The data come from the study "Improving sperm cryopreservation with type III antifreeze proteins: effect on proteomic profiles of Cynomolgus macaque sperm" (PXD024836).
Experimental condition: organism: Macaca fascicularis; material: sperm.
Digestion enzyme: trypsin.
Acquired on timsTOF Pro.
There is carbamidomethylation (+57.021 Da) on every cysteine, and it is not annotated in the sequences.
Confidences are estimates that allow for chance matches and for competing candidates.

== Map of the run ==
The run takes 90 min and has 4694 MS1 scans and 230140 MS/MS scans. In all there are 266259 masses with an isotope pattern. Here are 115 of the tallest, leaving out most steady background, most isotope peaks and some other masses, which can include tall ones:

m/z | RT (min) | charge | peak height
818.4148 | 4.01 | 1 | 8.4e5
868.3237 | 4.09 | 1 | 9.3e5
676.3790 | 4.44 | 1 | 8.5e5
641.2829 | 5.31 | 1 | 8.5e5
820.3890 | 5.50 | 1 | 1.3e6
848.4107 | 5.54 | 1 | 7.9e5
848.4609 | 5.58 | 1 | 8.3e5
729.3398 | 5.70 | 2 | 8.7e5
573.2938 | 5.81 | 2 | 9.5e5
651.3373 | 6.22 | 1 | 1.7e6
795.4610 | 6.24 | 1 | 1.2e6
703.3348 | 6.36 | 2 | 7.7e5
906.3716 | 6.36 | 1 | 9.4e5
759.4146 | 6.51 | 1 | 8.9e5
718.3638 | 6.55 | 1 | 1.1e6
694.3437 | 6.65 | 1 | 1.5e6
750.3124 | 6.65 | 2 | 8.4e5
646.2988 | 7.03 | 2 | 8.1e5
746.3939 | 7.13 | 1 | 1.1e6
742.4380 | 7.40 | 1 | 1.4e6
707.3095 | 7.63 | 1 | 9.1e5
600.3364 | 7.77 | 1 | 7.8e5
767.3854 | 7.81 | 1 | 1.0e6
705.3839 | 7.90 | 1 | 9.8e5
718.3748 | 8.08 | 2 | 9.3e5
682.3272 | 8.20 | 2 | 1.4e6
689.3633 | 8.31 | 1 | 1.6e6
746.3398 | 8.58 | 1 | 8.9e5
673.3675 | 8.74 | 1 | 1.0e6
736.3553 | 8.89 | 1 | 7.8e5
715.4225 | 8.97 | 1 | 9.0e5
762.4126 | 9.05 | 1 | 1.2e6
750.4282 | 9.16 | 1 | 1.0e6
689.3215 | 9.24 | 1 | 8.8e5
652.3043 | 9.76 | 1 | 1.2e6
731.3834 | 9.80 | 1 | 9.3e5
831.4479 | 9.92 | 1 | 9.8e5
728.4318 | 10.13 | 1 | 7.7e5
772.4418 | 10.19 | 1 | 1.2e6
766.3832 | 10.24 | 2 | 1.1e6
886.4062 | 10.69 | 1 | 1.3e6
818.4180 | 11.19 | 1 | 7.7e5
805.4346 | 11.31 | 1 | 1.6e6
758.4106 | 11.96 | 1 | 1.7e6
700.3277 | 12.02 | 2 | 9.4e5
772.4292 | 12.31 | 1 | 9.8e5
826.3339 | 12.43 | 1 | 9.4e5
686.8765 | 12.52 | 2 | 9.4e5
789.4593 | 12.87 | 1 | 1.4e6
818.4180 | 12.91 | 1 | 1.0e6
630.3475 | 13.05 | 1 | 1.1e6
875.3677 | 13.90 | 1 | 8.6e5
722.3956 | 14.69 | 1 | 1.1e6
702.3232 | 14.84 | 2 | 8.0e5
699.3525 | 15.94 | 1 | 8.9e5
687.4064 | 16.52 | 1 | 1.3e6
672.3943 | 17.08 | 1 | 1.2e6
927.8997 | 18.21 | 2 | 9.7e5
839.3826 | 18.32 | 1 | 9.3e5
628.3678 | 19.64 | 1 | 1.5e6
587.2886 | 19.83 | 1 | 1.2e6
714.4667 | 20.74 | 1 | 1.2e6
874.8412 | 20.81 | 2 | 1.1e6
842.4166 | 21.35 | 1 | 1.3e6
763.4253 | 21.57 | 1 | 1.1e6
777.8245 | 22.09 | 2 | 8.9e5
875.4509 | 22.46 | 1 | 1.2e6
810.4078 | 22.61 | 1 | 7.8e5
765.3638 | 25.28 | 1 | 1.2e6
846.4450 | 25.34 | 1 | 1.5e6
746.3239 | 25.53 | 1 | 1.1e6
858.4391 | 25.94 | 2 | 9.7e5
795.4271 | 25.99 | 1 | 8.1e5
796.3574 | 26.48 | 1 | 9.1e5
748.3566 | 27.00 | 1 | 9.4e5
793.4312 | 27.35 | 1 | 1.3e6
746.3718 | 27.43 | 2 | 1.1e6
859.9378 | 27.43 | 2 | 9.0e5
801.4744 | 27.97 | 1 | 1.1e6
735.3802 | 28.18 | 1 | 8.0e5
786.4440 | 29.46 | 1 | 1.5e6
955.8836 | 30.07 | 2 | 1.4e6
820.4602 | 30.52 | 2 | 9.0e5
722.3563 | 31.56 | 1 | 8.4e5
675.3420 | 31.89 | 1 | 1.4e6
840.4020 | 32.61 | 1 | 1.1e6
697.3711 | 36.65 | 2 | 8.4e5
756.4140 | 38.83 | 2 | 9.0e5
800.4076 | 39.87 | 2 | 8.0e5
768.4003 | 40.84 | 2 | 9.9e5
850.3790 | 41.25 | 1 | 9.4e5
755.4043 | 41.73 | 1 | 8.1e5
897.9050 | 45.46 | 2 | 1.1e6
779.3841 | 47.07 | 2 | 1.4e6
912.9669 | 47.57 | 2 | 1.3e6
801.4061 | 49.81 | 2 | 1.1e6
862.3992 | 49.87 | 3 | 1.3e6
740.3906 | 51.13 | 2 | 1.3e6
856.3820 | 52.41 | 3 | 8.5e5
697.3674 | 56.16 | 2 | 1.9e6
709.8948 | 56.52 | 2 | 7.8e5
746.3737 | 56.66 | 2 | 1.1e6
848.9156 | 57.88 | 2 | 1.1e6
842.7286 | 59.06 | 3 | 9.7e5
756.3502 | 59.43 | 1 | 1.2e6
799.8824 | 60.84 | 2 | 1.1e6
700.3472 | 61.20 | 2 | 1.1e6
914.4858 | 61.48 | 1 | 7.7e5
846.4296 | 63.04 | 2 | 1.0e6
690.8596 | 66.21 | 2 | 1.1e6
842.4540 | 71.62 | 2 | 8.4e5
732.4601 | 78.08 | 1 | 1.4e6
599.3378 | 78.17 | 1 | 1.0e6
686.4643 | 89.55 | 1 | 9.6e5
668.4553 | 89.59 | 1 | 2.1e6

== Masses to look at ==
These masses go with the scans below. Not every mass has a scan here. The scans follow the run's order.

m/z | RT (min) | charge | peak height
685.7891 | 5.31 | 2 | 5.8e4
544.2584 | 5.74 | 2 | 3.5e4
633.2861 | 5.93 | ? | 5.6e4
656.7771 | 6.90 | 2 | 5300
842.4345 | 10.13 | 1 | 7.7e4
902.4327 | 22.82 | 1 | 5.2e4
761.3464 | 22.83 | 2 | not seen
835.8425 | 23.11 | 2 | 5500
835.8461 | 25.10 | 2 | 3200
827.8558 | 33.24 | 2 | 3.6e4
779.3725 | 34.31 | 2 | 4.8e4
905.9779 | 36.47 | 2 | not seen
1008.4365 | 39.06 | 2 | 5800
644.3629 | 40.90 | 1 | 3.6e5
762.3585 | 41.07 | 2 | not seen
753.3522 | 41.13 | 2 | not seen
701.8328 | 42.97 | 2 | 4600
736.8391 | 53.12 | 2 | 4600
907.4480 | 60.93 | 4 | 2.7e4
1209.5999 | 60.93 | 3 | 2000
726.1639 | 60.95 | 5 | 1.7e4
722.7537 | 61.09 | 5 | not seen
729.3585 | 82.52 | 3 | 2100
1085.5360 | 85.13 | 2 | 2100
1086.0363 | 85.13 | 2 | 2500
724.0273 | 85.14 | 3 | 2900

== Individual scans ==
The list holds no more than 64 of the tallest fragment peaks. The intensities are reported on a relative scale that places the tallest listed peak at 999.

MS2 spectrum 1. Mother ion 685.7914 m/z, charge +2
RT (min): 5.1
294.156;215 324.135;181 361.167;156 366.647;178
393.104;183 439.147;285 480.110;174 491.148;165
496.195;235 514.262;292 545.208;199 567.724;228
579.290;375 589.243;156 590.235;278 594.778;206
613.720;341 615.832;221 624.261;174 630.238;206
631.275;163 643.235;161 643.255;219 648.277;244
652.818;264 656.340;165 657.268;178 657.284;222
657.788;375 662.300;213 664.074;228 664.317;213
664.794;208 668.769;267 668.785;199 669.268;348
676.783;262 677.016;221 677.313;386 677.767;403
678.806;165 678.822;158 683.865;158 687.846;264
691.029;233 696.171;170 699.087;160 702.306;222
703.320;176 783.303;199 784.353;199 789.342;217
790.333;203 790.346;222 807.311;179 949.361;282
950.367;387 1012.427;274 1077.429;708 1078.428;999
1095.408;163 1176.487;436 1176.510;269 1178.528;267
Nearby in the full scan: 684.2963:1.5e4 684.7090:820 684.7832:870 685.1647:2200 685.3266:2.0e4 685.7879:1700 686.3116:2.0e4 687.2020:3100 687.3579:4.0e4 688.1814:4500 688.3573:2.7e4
Proposed peptide: GHVQCSNSYYR (prob. 98%)
Annotation: b3 294.156 | b10-NH3^2 590.235 | y10-H2O^2 648.277 | y10^2 657.284 | b6 669.268 | p-H2O^2 676.783 | y5 702.306 | b7 783.303 | y6 789.342 | y6 M+1 790.346 | y7 949.361 | y8 1077.429 | y9 1176.510

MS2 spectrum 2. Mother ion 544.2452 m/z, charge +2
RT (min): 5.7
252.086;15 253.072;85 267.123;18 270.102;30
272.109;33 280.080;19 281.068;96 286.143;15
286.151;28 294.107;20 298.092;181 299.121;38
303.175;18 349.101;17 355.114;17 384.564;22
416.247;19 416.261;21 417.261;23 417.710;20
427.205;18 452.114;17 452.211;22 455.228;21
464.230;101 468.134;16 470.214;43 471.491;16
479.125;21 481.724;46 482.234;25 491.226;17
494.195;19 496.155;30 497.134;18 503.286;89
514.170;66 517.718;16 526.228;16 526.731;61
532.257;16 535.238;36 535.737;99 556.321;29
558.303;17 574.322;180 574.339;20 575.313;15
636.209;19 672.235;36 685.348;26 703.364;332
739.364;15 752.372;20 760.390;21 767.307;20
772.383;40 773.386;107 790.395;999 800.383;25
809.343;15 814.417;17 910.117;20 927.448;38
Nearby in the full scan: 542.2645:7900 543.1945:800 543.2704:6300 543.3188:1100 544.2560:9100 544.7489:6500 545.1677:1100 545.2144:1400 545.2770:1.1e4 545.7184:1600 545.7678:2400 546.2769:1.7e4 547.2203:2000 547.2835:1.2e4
Proposed peptide: CHSEASLQR (prob. 99%)
Annotation: a2 270.102 | b2-H2O 280.080 | y2-NH3 286.151 | b2 298.092 | y2 303.175 | y3 416.261 | y8-H2O^2 455.228 | y8^2 464.230 | b4-H2O 496.155 | y4 503.286 | b4 514.170 | p-H2O^2 535.238 | p-NH3^2 535.737 | y5-H2O 556.321 | y5 574.322 | b6 672.235 | y6-H2O 685.348 | y6 703.364 | b7-H2O 767.307 | y7-H2O 772.383 | y7-NH3 773.386 | y7 790.395 | y8 927.448

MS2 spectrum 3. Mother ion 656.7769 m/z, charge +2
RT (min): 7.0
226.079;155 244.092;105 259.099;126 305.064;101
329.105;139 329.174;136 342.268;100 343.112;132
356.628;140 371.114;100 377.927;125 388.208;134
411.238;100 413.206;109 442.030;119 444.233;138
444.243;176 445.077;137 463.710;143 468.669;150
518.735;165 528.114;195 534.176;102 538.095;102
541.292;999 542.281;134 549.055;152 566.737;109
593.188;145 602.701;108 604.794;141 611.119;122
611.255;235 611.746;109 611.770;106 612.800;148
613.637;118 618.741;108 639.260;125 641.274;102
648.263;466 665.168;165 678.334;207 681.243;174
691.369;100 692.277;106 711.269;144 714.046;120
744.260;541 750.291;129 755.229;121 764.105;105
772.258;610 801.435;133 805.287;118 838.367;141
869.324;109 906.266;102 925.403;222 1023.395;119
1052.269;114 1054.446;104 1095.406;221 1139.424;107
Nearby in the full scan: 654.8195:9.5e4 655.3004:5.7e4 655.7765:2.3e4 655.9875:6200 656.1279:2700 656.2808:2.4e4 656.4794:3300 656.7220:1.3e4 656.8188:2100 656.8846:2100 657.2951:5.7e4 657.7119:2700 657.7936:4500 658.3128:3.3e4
Proposed peptide: SGNESCHPPEAK (prob. 75%) / another sequence or form (prob. 25%)
Annotation: b3 259.099 | y3-H2O 329.174 | b4-NH3 371.114 | y4 444.243 | y9-H2O^2 518.735 | y5 541.292 | p-NH3^2 648.263 | a7 744.260 | b7-NH3 755.229 | b7 772.258 | y7 838.367 | b8 869.324 | y8 925.403 | y9 1054.446 | b10 1095.406

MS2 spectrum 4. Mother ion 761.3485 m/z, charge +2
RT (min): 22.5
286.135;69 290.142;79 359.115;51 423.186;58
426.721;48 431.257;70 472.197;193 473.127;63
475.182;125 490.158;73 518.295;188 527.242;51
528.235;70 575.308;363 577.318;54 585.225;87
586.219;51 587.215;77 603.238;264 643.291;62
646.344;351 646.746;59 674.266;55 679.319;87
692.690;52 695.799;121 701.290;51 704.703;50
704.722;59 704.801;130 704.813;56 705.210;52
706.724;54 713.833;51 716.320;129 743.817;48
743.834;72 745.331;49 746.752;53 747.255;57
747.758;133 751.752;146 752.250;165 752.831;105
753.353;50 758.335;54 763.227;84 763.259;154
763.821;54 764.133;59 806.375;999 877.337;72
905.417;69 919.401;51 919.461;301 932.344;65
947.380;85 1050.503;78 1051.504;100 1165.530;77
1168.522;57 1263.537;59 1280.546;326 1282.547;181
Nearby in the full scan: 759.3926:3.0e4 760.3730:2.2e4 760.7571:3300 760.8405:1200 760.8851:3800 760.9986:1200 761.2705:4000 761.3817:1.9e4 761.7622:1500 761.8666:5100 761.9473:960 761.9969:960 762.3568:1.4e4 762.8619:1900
Proposed peptide: IQDDMICAGSVQGK (prob. 99%)
Annotation: int. QDD 359.115 | y4 431.257 | b4 472.197 | int. DDMI 475.182 | int. QDDM 490.158 | y5 518.295 | y6 575.308 | b5-H2O 585.225 | b5-NH3 586.219 | b5 603.238 | y7 646.344 | y13-H2O^2 695.799 | y13^2 704.813 | b6 716.320 | p-NH3^2 752.831 | y8 806.375 | y9 919.461 | b8 947.380 | y10 1050.503 | y10 M+1 1051.504 | y11 1165.530 | y12-NH3 1263.537 | y12 1280.546

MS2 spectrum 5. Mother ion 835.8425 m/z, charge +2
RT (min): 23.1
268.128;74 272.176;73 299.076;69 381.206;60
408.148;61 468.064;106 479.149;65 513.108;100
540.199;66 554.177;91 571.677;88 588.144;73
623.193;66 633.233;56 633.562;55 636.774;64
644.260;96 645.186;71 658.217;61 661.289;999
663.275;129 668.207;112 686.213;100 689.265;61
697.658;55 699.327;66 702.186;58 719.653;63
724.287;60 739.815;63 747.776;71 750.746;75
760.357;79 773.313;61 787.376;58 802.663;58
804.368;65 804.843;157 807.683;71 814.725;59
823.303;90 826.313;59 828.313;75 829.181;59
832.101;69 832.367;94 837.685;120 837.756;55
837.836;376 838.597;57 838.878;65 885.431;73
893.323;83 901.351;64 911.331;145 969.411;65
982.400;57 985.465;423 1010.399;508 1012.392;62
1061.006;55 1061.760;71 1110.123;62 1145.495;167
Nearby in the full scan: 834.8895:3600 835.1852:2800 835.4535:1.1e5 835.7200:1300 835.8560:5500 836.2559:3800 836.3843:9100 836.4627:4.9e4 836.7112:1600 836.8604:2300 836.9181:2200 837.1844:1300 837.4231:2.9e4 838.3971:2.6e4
Proposed peptide: FGM(ox)SSCPQVPMEER (prob. 90%)
Annotation: y5-NH3 644.260 | y5 661.289 | b6-H2O 668.207 | b6 686.213 | y6 760.357 | b8-H2O 893.323 | b8 911.331 | a9 982.400 | y8 985.465 | b9 1010.399 | y9 1145.495

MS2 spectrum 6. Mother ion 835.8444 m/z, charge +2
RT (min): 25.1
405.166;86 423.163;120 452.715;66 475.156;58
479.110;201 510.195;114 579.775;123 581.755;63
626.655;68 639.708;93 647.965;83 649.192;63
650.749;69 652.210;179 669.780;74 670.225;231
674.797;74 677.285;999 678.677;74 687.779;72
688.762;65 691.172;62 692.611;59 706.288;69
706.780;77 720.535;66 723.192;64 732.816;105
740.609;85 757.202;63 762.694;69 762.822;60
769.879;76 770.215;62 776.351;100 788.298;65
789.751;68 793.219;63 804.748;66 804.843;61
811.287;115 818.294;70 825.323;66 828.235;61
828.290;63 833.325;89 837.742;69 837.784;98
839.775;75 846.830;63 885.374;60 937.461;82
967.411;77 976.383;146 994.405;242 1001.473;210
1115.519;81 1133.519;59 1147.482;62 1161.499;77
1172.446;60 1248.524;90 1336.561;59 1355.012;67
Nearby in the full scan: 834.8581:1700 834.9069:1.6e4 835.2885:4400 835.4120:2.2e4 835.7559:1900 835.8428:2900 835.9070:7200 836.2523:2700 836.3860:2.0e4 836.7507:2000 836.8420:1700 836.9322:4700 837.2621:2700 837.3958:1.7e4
Proposed peptide: FGMSSCPQVPM(ox)EER (prob. 90%)
Annotation: b4 423.163 | y7^2 452.715 | b5 510.195 | b6-H2O 652.210 | b6 670.225 | y5 677.285 | y6 776.351 | y8-CH4SO 937.461 | b9-H2O 976.383 | b9 994.405 | y8 1001.473 | y9 1161.499 | y10 1248.524

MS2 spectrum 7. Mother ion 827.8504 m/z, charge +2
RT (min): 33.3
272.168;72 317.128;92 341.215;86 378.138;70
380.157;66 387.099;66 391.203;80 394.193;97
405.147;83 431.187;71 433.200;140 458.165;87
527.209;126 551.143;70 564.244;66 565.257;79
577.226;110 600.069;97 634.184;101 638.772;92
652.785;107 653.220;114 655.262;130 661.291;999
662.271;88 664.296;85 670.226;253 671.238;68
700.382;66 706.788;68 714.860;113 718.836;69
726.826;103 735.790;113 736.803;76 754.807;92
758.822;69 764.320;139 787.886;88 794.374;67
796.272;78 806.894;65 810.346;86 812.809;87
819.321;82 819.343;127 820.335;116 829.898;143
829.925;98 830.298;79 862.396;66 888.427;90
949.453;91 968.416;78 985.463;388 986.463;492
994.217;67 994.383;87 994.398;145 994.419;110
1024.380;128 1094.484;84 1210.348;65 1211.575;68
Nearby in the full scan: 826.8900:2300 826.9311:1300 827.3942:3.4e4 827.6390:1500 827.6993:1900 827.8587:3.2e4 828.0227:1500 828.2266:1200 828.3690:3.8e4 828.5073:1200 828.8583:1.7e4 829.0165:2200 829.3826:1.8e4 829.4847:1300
Against scan 5, the neutral mass is about 15.98 Da lighter. Recurring here: scan 5's y5 and y8. Moved by the same mass: that scan's b6 to 670.226, b9 to 994.419.
Proposed peptide: FGMSSCPQVPMEER (prob. 90%)
Annotation: y3 433.200 | y4 564.244 | y5 661.291 | b6 670.226 | p-NH3^2 819.343 | y7 888.427 | y8 985.463 | b9 994.419

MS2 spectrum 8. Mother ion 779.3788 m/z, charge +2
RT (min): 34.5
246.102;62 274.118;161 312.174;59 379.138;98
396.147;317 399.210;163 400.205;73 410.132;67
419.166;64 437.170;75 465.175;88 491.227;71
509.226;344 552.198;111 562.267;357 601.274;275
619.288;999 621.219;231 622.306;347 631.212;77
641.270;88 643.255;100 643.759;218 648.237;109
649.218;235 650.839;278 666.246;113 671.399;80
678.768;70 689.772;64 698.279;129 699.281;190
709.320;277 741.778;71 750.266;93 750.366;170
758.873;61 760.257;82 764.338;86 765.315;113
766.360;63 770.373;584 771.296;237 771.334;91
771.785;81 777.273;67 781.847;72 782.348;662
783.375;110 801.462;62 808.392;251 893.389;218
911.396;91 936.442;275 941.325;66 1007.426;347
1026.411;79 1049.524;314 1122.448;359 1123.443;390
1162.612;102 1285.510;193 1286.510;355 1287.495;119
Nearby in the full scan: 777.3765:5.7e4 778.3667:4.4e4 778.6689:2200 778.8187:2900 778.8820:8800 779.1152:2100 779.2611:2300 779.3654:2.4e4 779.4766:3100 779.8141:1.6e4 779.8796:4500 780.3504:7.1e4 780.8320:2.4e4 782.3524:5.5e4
Proposed peptide: EEHLLQVADNFSR (prob. 90%)
Annotation: b3 396.147 | b4-H2O 491.227 | b4 509.226 | b5 622.306 | y6 709.320 | b6 750.366 | p-H2O^2 770.373 | y7 808.392 | y8 936.442 | y9 1049.524 | y10 1162.612

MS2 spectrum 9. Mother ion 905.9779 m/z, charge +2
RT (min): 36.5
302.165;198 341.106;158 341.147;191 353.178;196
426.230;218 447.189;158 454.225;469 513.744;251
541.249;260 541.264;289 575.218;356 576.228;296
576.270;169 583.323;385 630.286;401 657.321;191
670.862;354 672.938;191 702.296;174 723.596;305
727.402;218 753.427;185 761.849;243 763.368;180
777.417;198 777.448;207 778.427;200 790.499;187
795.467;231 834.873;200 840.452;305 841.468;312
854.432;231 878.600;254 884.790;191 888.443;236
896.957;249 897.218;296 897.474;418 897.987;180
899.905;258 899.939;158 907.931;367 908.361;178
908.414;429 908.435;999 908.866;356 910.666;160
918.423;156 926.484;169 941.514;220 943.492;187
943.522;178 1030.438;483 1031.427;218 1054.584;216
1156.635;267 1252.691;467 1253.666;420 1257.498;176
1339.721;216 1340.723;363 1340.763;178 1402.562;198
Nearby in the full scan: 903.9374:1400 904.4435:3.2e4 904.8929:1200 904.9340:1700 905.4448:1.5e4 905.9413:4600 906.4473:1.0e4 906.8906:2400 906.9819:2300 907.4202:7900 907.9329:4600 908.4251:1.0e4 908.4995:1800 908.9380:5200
Proposed peptide: EQTLSPTITSGLHSIAR (prob. 99%)
Annotation: b3-H2O 341.147 | b4-H2O 454.225 | b5-H2O 541.264 | y5 583.323 | y7 753.427 | y15^2 777.448 | y8 840.452 | y16^2 841.468 | p-H2O^2 896.957 | p-NH3^2 897.474 | y9 941.514 | y10 1054.584 | y12 1252.691 | y13 1339.721

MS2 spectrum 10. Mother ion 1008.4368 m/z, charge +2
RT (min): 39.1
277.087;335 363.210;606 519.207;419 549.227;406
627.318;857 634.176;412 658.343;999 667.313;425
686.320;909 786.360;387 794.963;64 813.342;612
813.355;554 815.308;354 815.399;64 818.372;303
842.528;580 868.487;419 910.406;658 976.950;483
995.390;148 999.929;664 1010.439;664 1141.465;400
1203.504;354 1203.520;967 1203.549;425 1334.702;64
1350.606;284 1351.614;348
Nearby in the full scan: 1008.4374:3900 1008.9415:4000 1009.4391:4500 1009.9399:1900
Proposed peptide: EM(ox)ELFFPSSGGCGPANTAK (prob. 90%)
Annotation: b2 277.087 | b4 519.207 | y7 658.343 | b6 813.355 | y8 818.372 | b7 910.406 | p-NH3^2 999.929 | b10 1141.465 | y13 1203.549 | y14 1350.606 | y14 M+1 1351.614

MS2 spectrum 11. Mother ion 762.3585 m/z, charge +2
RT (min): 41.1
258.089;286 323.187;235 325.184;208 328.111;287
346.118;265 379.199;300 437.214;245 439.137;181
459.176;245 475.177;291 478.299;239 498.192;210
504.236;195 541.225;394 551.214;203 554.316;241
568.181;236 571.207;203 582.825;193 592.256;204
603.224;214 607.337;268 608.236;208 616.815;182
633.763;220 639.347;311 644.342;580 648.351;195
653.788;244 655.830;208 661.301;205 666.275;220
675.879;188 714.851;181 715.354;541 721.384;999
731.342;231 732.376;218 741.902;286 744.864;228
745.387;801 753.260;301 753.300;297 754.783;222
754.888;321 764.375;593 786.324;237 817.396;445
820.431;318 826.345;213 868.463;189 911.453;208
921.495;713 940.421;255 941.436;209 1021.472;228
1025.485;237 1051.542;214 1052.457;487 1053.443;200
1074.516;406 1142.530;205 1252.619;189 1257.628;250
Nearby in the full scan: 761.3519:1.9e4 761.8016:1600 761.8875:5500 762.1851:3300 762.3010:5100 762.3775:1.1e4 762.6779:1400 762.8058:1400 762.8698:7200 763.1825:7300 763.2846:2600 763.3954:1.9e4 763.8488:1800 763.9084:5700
Proposed peptide: DTEQETVNEFLAK (prob. 90%)
Annotation: b3-H2O 328.111 | b3 346.118 | y4 478.299 | b5 603.224 | y5 607.337 | y6 721.384 | b7-NH3 786.324 | y8 921.495

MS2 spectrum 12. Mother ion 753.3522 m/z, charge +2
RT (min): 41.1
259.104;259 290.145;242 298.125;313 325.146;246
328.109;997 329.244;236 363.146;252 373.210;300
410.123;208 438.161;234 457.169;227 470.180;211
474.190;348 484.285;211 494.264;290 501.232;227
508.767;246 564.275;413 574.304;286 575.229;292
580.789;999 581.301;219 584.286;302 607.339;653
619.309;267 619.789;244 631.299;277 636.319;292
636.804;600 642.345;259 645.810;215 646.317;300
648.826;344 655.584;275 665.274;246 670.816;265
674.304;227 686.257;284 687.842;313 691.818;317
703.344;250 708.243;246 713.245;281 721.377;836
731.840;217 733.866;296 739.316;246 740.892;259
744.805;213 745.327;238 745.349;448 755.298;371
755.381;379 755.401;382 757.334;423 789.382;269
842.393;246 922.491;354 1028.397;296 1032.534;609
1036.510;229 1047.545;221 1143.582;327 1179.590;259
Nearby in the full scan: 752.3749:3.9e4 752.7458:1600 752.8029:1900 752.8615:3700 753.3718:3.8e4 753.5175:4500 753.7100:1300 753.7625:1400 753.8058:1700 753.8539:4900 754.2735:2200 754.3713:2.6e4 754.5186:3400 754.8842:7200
Proposed peptide: DTEQET(-h2o)VNEFLAK (prob. 55%) / DTEQE(-h2o)TVNEFLAK (prob. 30%) / another sequence or form (prob. 15%)
The fragments leave the site open.
Annotation (first sequence): b3-H2O 328.109 | b4 474.190 | y10^2 580.789 | y5 607.339 | y11-H2O^2 636.319 | y11-NH3^2 636.804 | b6 686.257 | y6 721.377 | b9 1028.397 | y9 1032.534 | y10-NH3 1143.582

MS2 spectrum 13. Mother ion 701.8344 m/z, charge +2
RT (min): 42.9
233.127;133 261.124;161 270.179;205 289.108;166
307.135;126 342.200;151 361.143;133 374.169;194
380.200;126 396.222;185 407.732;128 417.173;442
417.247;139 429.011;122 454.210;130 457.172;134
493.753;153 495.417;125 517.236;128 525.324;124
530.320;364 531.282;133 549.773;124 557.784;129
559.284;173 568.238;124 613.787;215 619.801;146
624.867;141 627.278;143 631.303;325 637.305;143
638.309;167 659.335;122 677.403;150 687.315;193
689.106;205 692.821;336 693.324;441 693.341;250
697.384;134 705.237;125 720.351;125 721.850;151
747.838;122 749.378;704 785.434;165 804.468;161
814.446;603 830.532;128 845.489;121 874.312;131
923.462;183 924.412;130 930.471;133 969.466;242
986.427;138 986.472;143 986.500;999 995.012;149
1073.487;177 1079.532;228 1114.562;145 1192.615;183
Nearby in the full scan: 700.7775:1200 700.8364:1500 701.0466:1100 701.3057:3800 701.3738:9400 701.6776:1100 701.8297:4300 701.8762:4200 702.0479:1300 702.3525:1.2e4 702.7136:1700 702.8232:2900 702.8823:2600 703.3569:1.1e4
Proposed peptide: (+26)-EFNGDHFLLER (prob. 70%) / another sequence or form (prob. 30%)
Annotation: y6^2 407.732 | b3 417.173 | y3 417.247 | b4-NH3 457.172 | y8^2 493.753 | y4 530.320 | y5 677.403 | p-H2O^2 692.821 | p-NH3^2 693.324 | y6 814.446 | y8-NH3 969.466 | b8 986.427 | y8 986.500

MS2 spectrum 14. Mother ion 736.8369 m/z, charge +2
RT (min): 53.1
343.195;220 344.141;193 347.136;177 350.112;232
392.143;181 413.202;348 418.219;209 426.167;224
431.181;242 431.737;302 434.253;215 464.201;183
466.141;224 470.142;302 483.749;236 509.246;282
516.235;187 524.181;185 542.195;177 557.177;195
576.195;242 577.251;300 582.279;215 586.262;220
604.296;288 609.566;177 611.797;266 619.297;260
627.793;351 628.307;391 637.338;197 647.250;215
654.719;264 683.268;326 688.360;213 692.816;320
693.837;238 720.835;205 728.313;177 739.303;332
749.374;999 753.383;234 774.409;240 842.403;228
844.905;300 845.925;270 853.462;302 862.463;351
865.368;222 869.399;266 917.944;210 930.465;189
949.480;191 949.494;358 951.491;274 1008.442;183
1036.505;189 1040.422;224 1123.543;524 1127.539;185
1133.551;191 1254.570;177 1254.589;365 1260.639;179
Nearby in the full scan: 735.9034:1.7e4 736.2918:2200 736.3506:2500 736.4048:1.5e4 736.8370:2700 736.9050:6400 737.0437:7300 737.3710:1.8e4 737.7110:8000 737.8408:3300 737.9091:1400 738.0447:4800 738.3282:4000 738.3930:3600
Proposed peptide: SMMSSSIWESLSK (prob. 99%)
Annotation: b3 350.112 | y7^2 431.737 | y4 434.253 | b5 524.181 | y11-NH3^2 619.297 | y11^2 627.793 | p-NH3^2 728.313 | y6 749.374 | y7 862.463 | y8 949.494 | y9 1036.505 | y10 1123.543 | y11 1254.589

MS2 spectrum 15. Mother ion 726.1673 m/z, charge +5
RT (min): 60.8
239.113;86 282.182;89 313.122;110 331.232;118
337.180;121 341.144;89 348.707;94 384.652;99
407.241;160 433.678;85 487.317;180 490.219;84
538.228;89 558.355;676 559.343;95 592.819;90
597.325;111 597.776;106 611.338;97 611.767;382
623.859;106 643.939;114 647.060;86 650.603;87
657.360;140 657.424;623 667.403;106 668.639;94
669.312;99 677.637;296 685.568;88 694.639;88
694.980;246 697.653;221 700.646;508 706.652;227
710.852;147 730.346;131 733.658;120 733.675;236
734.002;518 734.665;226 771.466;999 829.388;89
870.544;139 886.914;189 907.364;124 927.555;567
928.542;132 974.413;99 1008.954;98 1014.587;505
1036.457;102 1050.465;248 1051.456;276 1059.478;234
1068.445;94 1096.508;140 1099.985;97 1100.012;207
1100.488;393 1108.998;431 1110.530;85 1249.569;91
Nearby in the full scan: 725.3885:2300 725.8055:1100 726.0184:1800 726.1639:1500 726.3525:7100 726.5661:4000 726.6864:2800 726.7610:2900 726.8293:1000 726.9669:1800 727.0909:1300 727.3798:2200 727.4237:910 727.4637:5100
Proposed peptide: LGVHSTSCHGWIIGEHGDSSVPLWSGVNVAGVALK (prob. 90%)
Annotation: y3 331.232 | b4 407.241 | y5 487.317 | b9^2 490.219 | y6 558.355 | b11^2 611.767 | y7 657.424 | b19^3 677.637 | b20^3 706.652 | y8 771.466 | y9 870.544 | y10 927.555 | y11 1014.587 | b10 1036.457 | b20-H2O^2 1050.465 | b20^2 1059.478 | b21-H2O^2 1100.012 | b21^2 1108.998

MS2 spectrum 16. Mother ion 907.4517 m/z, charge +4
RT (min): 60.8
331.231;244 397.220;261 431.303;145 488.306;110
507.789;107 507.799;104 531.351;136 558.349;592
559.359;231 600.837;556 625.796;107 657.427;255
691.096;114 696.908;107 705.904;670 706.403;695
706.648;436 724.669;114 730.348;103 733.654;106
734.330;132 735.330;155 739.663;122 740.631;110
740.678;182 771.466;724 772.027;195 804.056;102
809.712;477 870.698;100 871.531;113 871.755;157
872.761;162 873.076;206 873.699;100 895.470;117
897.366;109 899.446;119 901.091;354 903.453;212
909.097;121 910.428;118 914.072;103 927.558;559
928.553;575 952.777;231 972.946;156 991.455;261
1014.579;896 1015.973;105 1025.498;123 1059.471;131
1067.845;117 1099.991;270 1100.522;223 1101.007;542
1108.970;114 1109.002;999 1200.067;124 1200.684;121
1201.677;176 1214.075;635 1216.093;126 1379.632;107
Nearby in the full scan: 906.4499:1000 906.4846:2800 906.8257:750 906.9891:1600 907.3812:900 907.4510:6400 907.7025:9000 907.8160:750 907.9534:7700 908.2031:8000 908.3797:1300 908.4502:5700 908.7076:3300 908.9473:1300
The same neutral mass as scan 15, in a different charge state and at about the same time. The peaks in common include that scan's b20^3, b21^2, y3, y6, y7, y8, y10 and y11.
Proposed peptide: LGVHSTSCHGWIIGEHGDSSVPLWSGVNVAGVALK (prob. 90%)
Annotation: y3 331.231 | int. PLW 397.220 | y11^2 507.799 | y6 558.349 | y12^2 600.837 | y7 657.427 | y14-H2O^2 696.908 | y14^2 705.904 | y14^2 M+1 706.403 | b20^3 706.648 | b21^3 739.663 | y8 771.466 | b22^3 772.027 | b23^3 809.712 | b24^3 871.755 | y10 927.558 | y10 M+1 928.553 | b27^3 952.777 | y11 1014.579 | b19^2 1015.973 | b20^2 1059.471 | b21-H2O^2 1099.991 | b21^2 1109.002 | y12 1200.684 | y12 M+1 1201.677 | b23^2 1214.075

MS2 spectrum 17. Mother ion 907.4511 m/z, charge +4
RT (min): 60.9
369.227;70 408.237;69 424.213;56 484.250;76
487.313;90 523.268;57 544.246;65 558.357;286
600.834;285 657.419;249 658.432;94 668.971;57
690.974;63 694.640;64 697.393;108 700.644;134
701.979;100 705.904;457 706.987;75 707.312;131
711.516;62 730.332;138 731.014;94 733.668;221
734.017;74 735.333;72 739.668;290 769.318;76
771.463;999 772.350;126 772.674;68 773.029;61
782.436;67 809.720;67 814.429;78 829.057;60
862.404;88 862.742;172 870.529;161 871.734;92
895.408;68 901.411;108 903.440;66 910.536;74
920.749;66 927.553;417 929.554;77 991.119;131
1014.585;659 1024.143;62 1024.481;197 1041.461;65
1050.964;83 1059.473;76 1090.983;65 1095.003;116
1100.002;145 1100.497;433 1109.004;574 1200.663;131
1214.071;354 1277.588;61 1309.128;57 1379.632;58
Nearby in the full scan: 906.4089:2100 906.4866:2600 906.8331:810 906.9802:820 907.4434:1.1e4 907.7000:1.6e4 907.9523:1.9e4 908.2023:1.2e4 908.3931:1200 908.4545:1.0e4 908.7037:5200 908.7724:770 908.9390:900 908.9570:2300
The same precursor as scan 16 and at about the same time. Shared peaks include that scan's y6, y7, y8, y10, y11, y12, y12^2 and y14^2.
Proposed peptide: LGVHSTSCHGWIIGEHGDSSVPLWSGVNVAGVALK (prob. 90%)
Annotation: int. PLWS 484.250 | y5 487.313 | y6 558.357 | y12^2 600.834 | y7 657.419 | y14-NH3^2 697.393 | y14^2 705.904 | b21^3 739.668 | y8 771.463 | b23^3 809.720 | y9 870.529 | b24^3 871.734 | y10-NH3 910.536 | y10 927.553 | y11 1014.585 | b20^2 1059.473 | b21-H2O^2 1100.002 | b21^2 1109.004 | y12 1200.663 | b23^2 1214.071

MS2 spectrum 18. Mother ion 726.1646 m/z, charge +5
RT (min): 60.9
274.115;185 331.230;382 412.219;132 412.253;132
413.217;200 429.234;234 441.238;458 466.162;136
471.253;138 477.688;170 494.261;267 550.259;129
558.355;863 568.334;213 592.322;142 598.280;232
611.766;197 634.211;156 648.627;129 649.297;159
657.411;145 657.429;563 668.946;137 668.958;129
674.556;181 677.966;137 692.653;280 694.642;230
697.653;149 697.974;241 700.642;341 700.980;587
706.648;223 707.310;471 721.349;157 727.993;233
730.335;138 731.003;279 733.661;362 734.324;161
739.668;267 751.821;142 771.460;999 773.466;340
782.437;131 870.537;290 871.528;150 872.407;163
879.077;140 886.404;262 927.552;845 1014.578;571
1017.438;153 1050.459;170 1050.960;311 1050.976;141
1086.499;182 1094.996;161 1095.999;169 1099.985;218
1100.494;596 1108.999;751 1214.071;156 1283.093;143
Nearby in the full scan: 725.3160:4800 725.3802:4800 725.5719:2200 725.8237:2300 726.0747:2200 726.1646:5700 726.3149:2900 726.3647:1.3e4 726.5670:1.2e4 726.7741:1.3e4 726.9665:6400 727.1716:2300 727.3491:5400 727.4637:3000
The same neutral mass as scan 16, at another charge and at about the same time. Shared peaks include that scan's b21^3, b23^2, y3, y6, y7, y8, y10 and y11.
Proposed peptide: LGVHSTSCHGWIIGEHGDSSVPLWSGVNVAGVALK (prob. 90%)
Annotation: int. WS 274.115 | y3 331.230 | b5 494.261 | y6 558.355 | y12-NH3^2 592.322 | b11^2 611.766 | b18^3 648.627 | y7 657.429 | b20^3 706.648 | b21^3 739.668 | y8 771.460 | y9 870.537 | b16^2 886.404 | y10 927.552 | y11 1014.578 | b20-H2O^2 1050.459 | b20-H2O^2 M+1 1050.960 | b21-H2O^2 1099.985 | b21^2 1108.999 | b23^2 1214.071

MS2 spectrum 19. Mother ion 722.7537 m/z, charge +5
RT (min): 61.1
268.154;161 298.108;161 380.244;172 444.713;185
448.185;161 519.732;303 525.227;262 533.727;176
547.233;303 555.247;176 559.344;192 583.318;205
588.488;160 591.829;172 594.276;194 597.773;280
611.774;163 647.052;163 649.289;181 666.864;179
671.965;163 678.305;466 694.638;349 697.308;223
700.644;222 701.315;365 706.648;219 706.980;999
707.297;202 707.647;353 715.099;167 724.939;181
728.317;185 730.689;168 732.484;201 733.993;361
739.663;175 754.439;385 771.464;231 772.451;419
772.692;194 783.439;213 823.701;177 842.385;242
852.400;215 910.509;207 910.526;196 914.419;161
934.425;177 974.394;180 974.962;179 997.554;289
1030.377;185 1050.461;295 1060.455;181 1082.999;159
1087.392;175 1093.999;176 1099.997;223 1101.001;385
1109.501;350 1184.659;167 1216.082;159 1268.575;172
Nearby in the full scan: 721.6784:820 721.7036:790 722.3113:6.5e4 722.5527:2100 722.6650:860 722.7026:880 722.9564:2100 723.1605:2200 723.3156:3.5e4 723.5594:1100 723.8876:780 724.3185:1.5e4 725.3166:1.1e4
Proposed peptide: none found

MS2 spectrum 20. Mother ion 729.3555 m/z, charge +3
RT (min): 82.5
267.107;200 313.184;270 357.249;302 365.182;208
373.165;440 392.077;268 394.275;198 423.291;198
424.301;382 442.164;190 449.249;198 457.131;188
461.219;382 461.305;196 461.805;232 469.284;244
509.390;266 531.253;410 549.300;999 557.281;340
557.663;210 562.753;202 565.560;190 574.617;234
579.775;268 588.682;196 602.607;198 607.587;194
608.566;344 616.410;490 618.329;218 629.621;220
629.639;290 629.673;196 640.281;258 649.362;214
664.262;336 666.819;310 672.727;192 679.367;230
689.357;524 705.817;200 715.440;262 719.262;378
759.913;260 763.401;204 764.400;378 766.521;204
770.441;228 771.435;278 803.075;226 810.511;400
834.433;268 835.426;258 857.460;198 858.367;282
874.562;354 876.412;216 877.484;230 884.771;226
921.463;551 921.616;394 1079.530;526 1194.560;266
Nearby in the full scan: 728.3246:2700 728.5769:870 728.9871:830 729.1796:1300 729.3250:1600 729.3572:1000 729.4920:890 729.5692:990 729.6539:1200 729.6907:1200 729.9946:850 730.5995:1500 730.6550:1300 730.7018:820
Proposed peptide: NVVTQFVSTMSASADVLAM(ox)AK (prob. 90%)
Annotation: b3 313.184 | y3 365.182 | y5 549.300 | b6 689.357 | y7 763.401 | y8 834.433 | y9-CH4SO 857.460 | y9 921.463 | y11 1079.530 | b11 1194.560

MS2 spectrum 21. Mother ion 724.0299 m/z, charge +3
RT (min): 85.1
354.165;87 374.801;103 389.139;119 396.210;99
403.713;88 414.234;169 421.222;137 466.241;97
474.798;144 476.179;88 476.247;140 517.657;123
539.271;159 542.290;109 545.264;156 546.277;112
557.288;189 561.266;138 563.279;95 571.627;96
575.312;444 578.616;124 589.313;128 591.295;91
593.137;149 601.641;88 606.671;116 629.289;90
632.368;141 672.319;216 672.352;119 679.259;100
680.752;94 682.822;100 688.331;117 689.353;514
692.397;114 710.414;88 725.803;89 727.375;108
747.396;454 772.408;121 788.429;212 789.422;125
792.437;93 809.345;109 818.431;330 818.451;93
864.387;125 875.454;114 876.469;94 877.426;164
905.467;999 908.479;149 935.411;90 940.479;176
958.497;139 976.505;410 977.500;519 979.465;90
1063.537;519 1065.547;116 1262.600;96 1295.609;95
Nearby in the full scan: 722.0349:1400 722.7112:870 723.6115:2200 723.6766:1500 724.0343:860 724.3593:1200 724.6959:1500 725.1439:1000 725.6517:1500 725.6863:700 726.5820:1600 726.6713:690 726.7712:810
Against scan 20, this peptide measures about 15.98 Da lighter. The peaks in common include scan 20's b6. Shifted by that mass: that scan's y8 to 818.451, y9 to 905.467, y11 to 1063.537.
Proposed peptide: NVVTQFVSTMSASADVLAMAK (prob. 99%)
Annotation: b4 414.234 | int. VTQF 476.247 | b5 542.290 | y6 632.368 | b6-NH3 672.319 | y14-H2O^2 682.822 | b6 689.353 | y7 747.396 | b7 788.429 | y8 818.451 | b8 875.454 | y9 905.467 | b9-H2O 958.497 | b9 976.505 | y11 1063.537 | y13 1295.609

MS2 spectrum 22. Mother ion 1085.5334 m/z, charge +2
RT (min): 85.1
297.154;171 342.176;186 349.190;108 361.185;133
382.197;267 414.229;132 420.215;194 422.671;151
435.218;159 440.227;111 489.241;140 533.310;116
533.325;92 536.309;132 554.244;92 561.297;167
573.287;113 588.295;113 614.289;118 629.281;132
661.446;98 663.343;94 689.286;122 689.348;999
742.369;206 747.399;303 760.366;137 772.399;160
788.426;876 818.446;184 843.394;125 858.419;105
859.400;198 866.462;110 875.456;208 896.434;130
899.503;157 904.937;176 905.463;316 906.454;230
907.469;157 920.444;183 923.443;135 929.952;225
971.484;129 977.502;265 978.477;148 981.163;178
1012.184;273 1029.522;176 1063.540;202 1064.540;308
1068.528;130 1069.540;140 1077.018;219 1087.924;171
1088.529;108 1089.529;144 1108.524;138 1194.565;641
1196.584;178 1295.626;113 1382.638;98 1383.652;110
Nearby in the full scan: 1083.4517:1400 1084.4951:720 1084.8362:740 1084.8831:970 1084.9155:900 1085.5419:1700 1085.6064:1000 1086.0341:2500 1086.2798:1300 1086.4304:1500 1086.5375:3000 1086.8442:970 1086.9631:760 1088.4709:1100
The same neutral mass as scan 21, in a different charge state and at about the same time. Shared peaks include scan 21's b6, b7, b8, y7, y8, y9, y11 and y13.
Proposed peptide: NVVTQFVSTMSASADVLAMAK (prob. 99%)
Annotation: y3 349.190 | b4 414.229 | int. FVST 435.218 | y5 533.310 | b6 689.348 | y7 747.399 | b7 788.426 | y8 818.446 | b8-NH3 858.419 | b8 875.456 | y9 905.463 | y18-H2O^2 920.444 | y11 1063.540 | p-NH3^2 1077.018 | b10-H2O 1089.529 | b11 1194.565 | y13 1295.626 | y14 1382.638 | y14 M+1 1383.652

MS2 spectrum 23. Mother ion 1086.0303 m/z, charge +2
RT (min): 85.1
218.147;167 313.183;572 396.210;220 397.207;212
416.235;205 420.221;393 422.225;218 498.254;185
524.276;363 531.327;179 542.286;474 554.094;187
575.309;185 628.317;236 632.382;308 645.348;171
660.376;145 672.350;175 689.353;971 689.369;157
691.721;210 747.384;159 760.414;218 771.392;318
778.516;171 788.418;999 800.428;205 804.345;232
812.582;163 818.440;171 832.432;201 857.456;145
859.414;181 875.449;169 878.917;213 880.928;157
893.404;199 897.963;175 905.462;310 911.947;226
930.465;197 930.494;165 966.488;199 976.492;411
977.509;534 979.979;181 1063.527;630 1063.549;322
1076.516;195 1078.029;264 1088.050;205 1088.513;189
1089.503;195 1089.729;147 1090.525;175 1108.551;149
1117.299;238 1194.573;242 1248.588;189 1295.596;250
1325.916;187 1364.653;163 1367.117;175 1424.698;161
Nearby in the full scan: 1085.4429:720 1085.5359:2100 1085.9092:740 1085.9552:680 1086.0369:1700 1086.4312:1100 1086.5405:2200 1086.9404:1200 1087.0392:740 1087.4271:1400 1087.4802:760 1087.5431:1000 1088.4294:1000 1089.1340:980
Proposed peptide: NVVTQFVSTMSASADVLAMAK at M+1 (prob. 99%)
Annotation: y2 218.147 | b3 313.183 | b4-NH3 397.207 | y4 420.221 | b5-H2O 524.276 | b5 542.286 | b6 689.353 | b7-NH3 771.392 | b7 788.418 | y8-H2O 800.428 | y8 818.440 | b8 875.449 | y17^2 878.917 | y9 905.462 | b9 976.492 | y11 1063.527 | p-H2O^2 1076.516 | b11 1194.573 | b12-NH3 1248.588 | y13 1295.596 | y14-H2O 1364.653

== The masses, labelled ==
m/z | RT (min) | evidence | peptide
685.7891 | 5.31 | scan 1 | GHVQCSNSYYR
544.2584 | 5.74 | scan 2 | CHSEASLQR
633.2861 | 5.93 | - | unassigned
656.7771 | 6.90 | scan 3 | SGNESCHPPEAK (uncertain)
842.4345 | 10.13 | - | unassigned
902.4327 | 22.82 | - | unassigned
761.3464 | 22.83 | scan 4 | IQDDMICAGSVQGK
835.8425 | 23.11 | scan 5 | FGM(ox)SSCPQVPMEER
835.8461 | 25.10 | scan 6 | FGMSSCPQVPM(ox)EER
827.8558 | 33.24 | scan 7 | FGMSSCPQVPMEER
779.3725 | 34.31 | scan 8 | EEHLLQVADNFSR
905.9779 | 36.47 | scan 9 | EQTLSPTITSGLHSIAR
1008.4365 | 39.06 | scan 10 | EM(ox)ELFFPSSGGCGPANTAK
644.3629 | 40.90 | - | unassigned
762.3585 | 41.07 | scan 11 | DTEQETVNEFLAK
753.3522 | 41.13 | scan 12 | DTEQET(-h2o)VNEFLAK (site uncertain)
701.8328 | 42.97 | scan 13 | (+26)-EFNGDHFLLER (uncertain)
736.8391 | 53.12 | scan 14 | SMMSSSIWESLSK
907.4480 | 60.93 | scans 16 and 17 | LGVHSTSCHGWIIGEHGDSSVPLWSGVNVAGVALK
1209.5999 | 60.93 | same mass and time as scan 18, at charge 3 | LGVHSTSCHGWIIGEHGDSSVPLWSGVNVAGVALK
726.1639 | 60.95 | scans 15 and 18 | LGVHSTSCHGWIIGEHGDSSVPLWSGVNVAGVALK
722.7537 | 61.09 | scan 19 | unassigned
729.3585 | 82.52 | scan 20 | NVVTQFVSTMSASADVLAM(ox)AK
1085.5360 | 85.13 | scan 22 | NVVTQFVSTMSASADVLAMAK
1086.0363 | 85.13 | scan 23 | NVVTQFVSTMSASADVLAMAK at M+1
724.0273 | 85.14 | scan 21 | NVVTQFVSTMSASADVLAMAK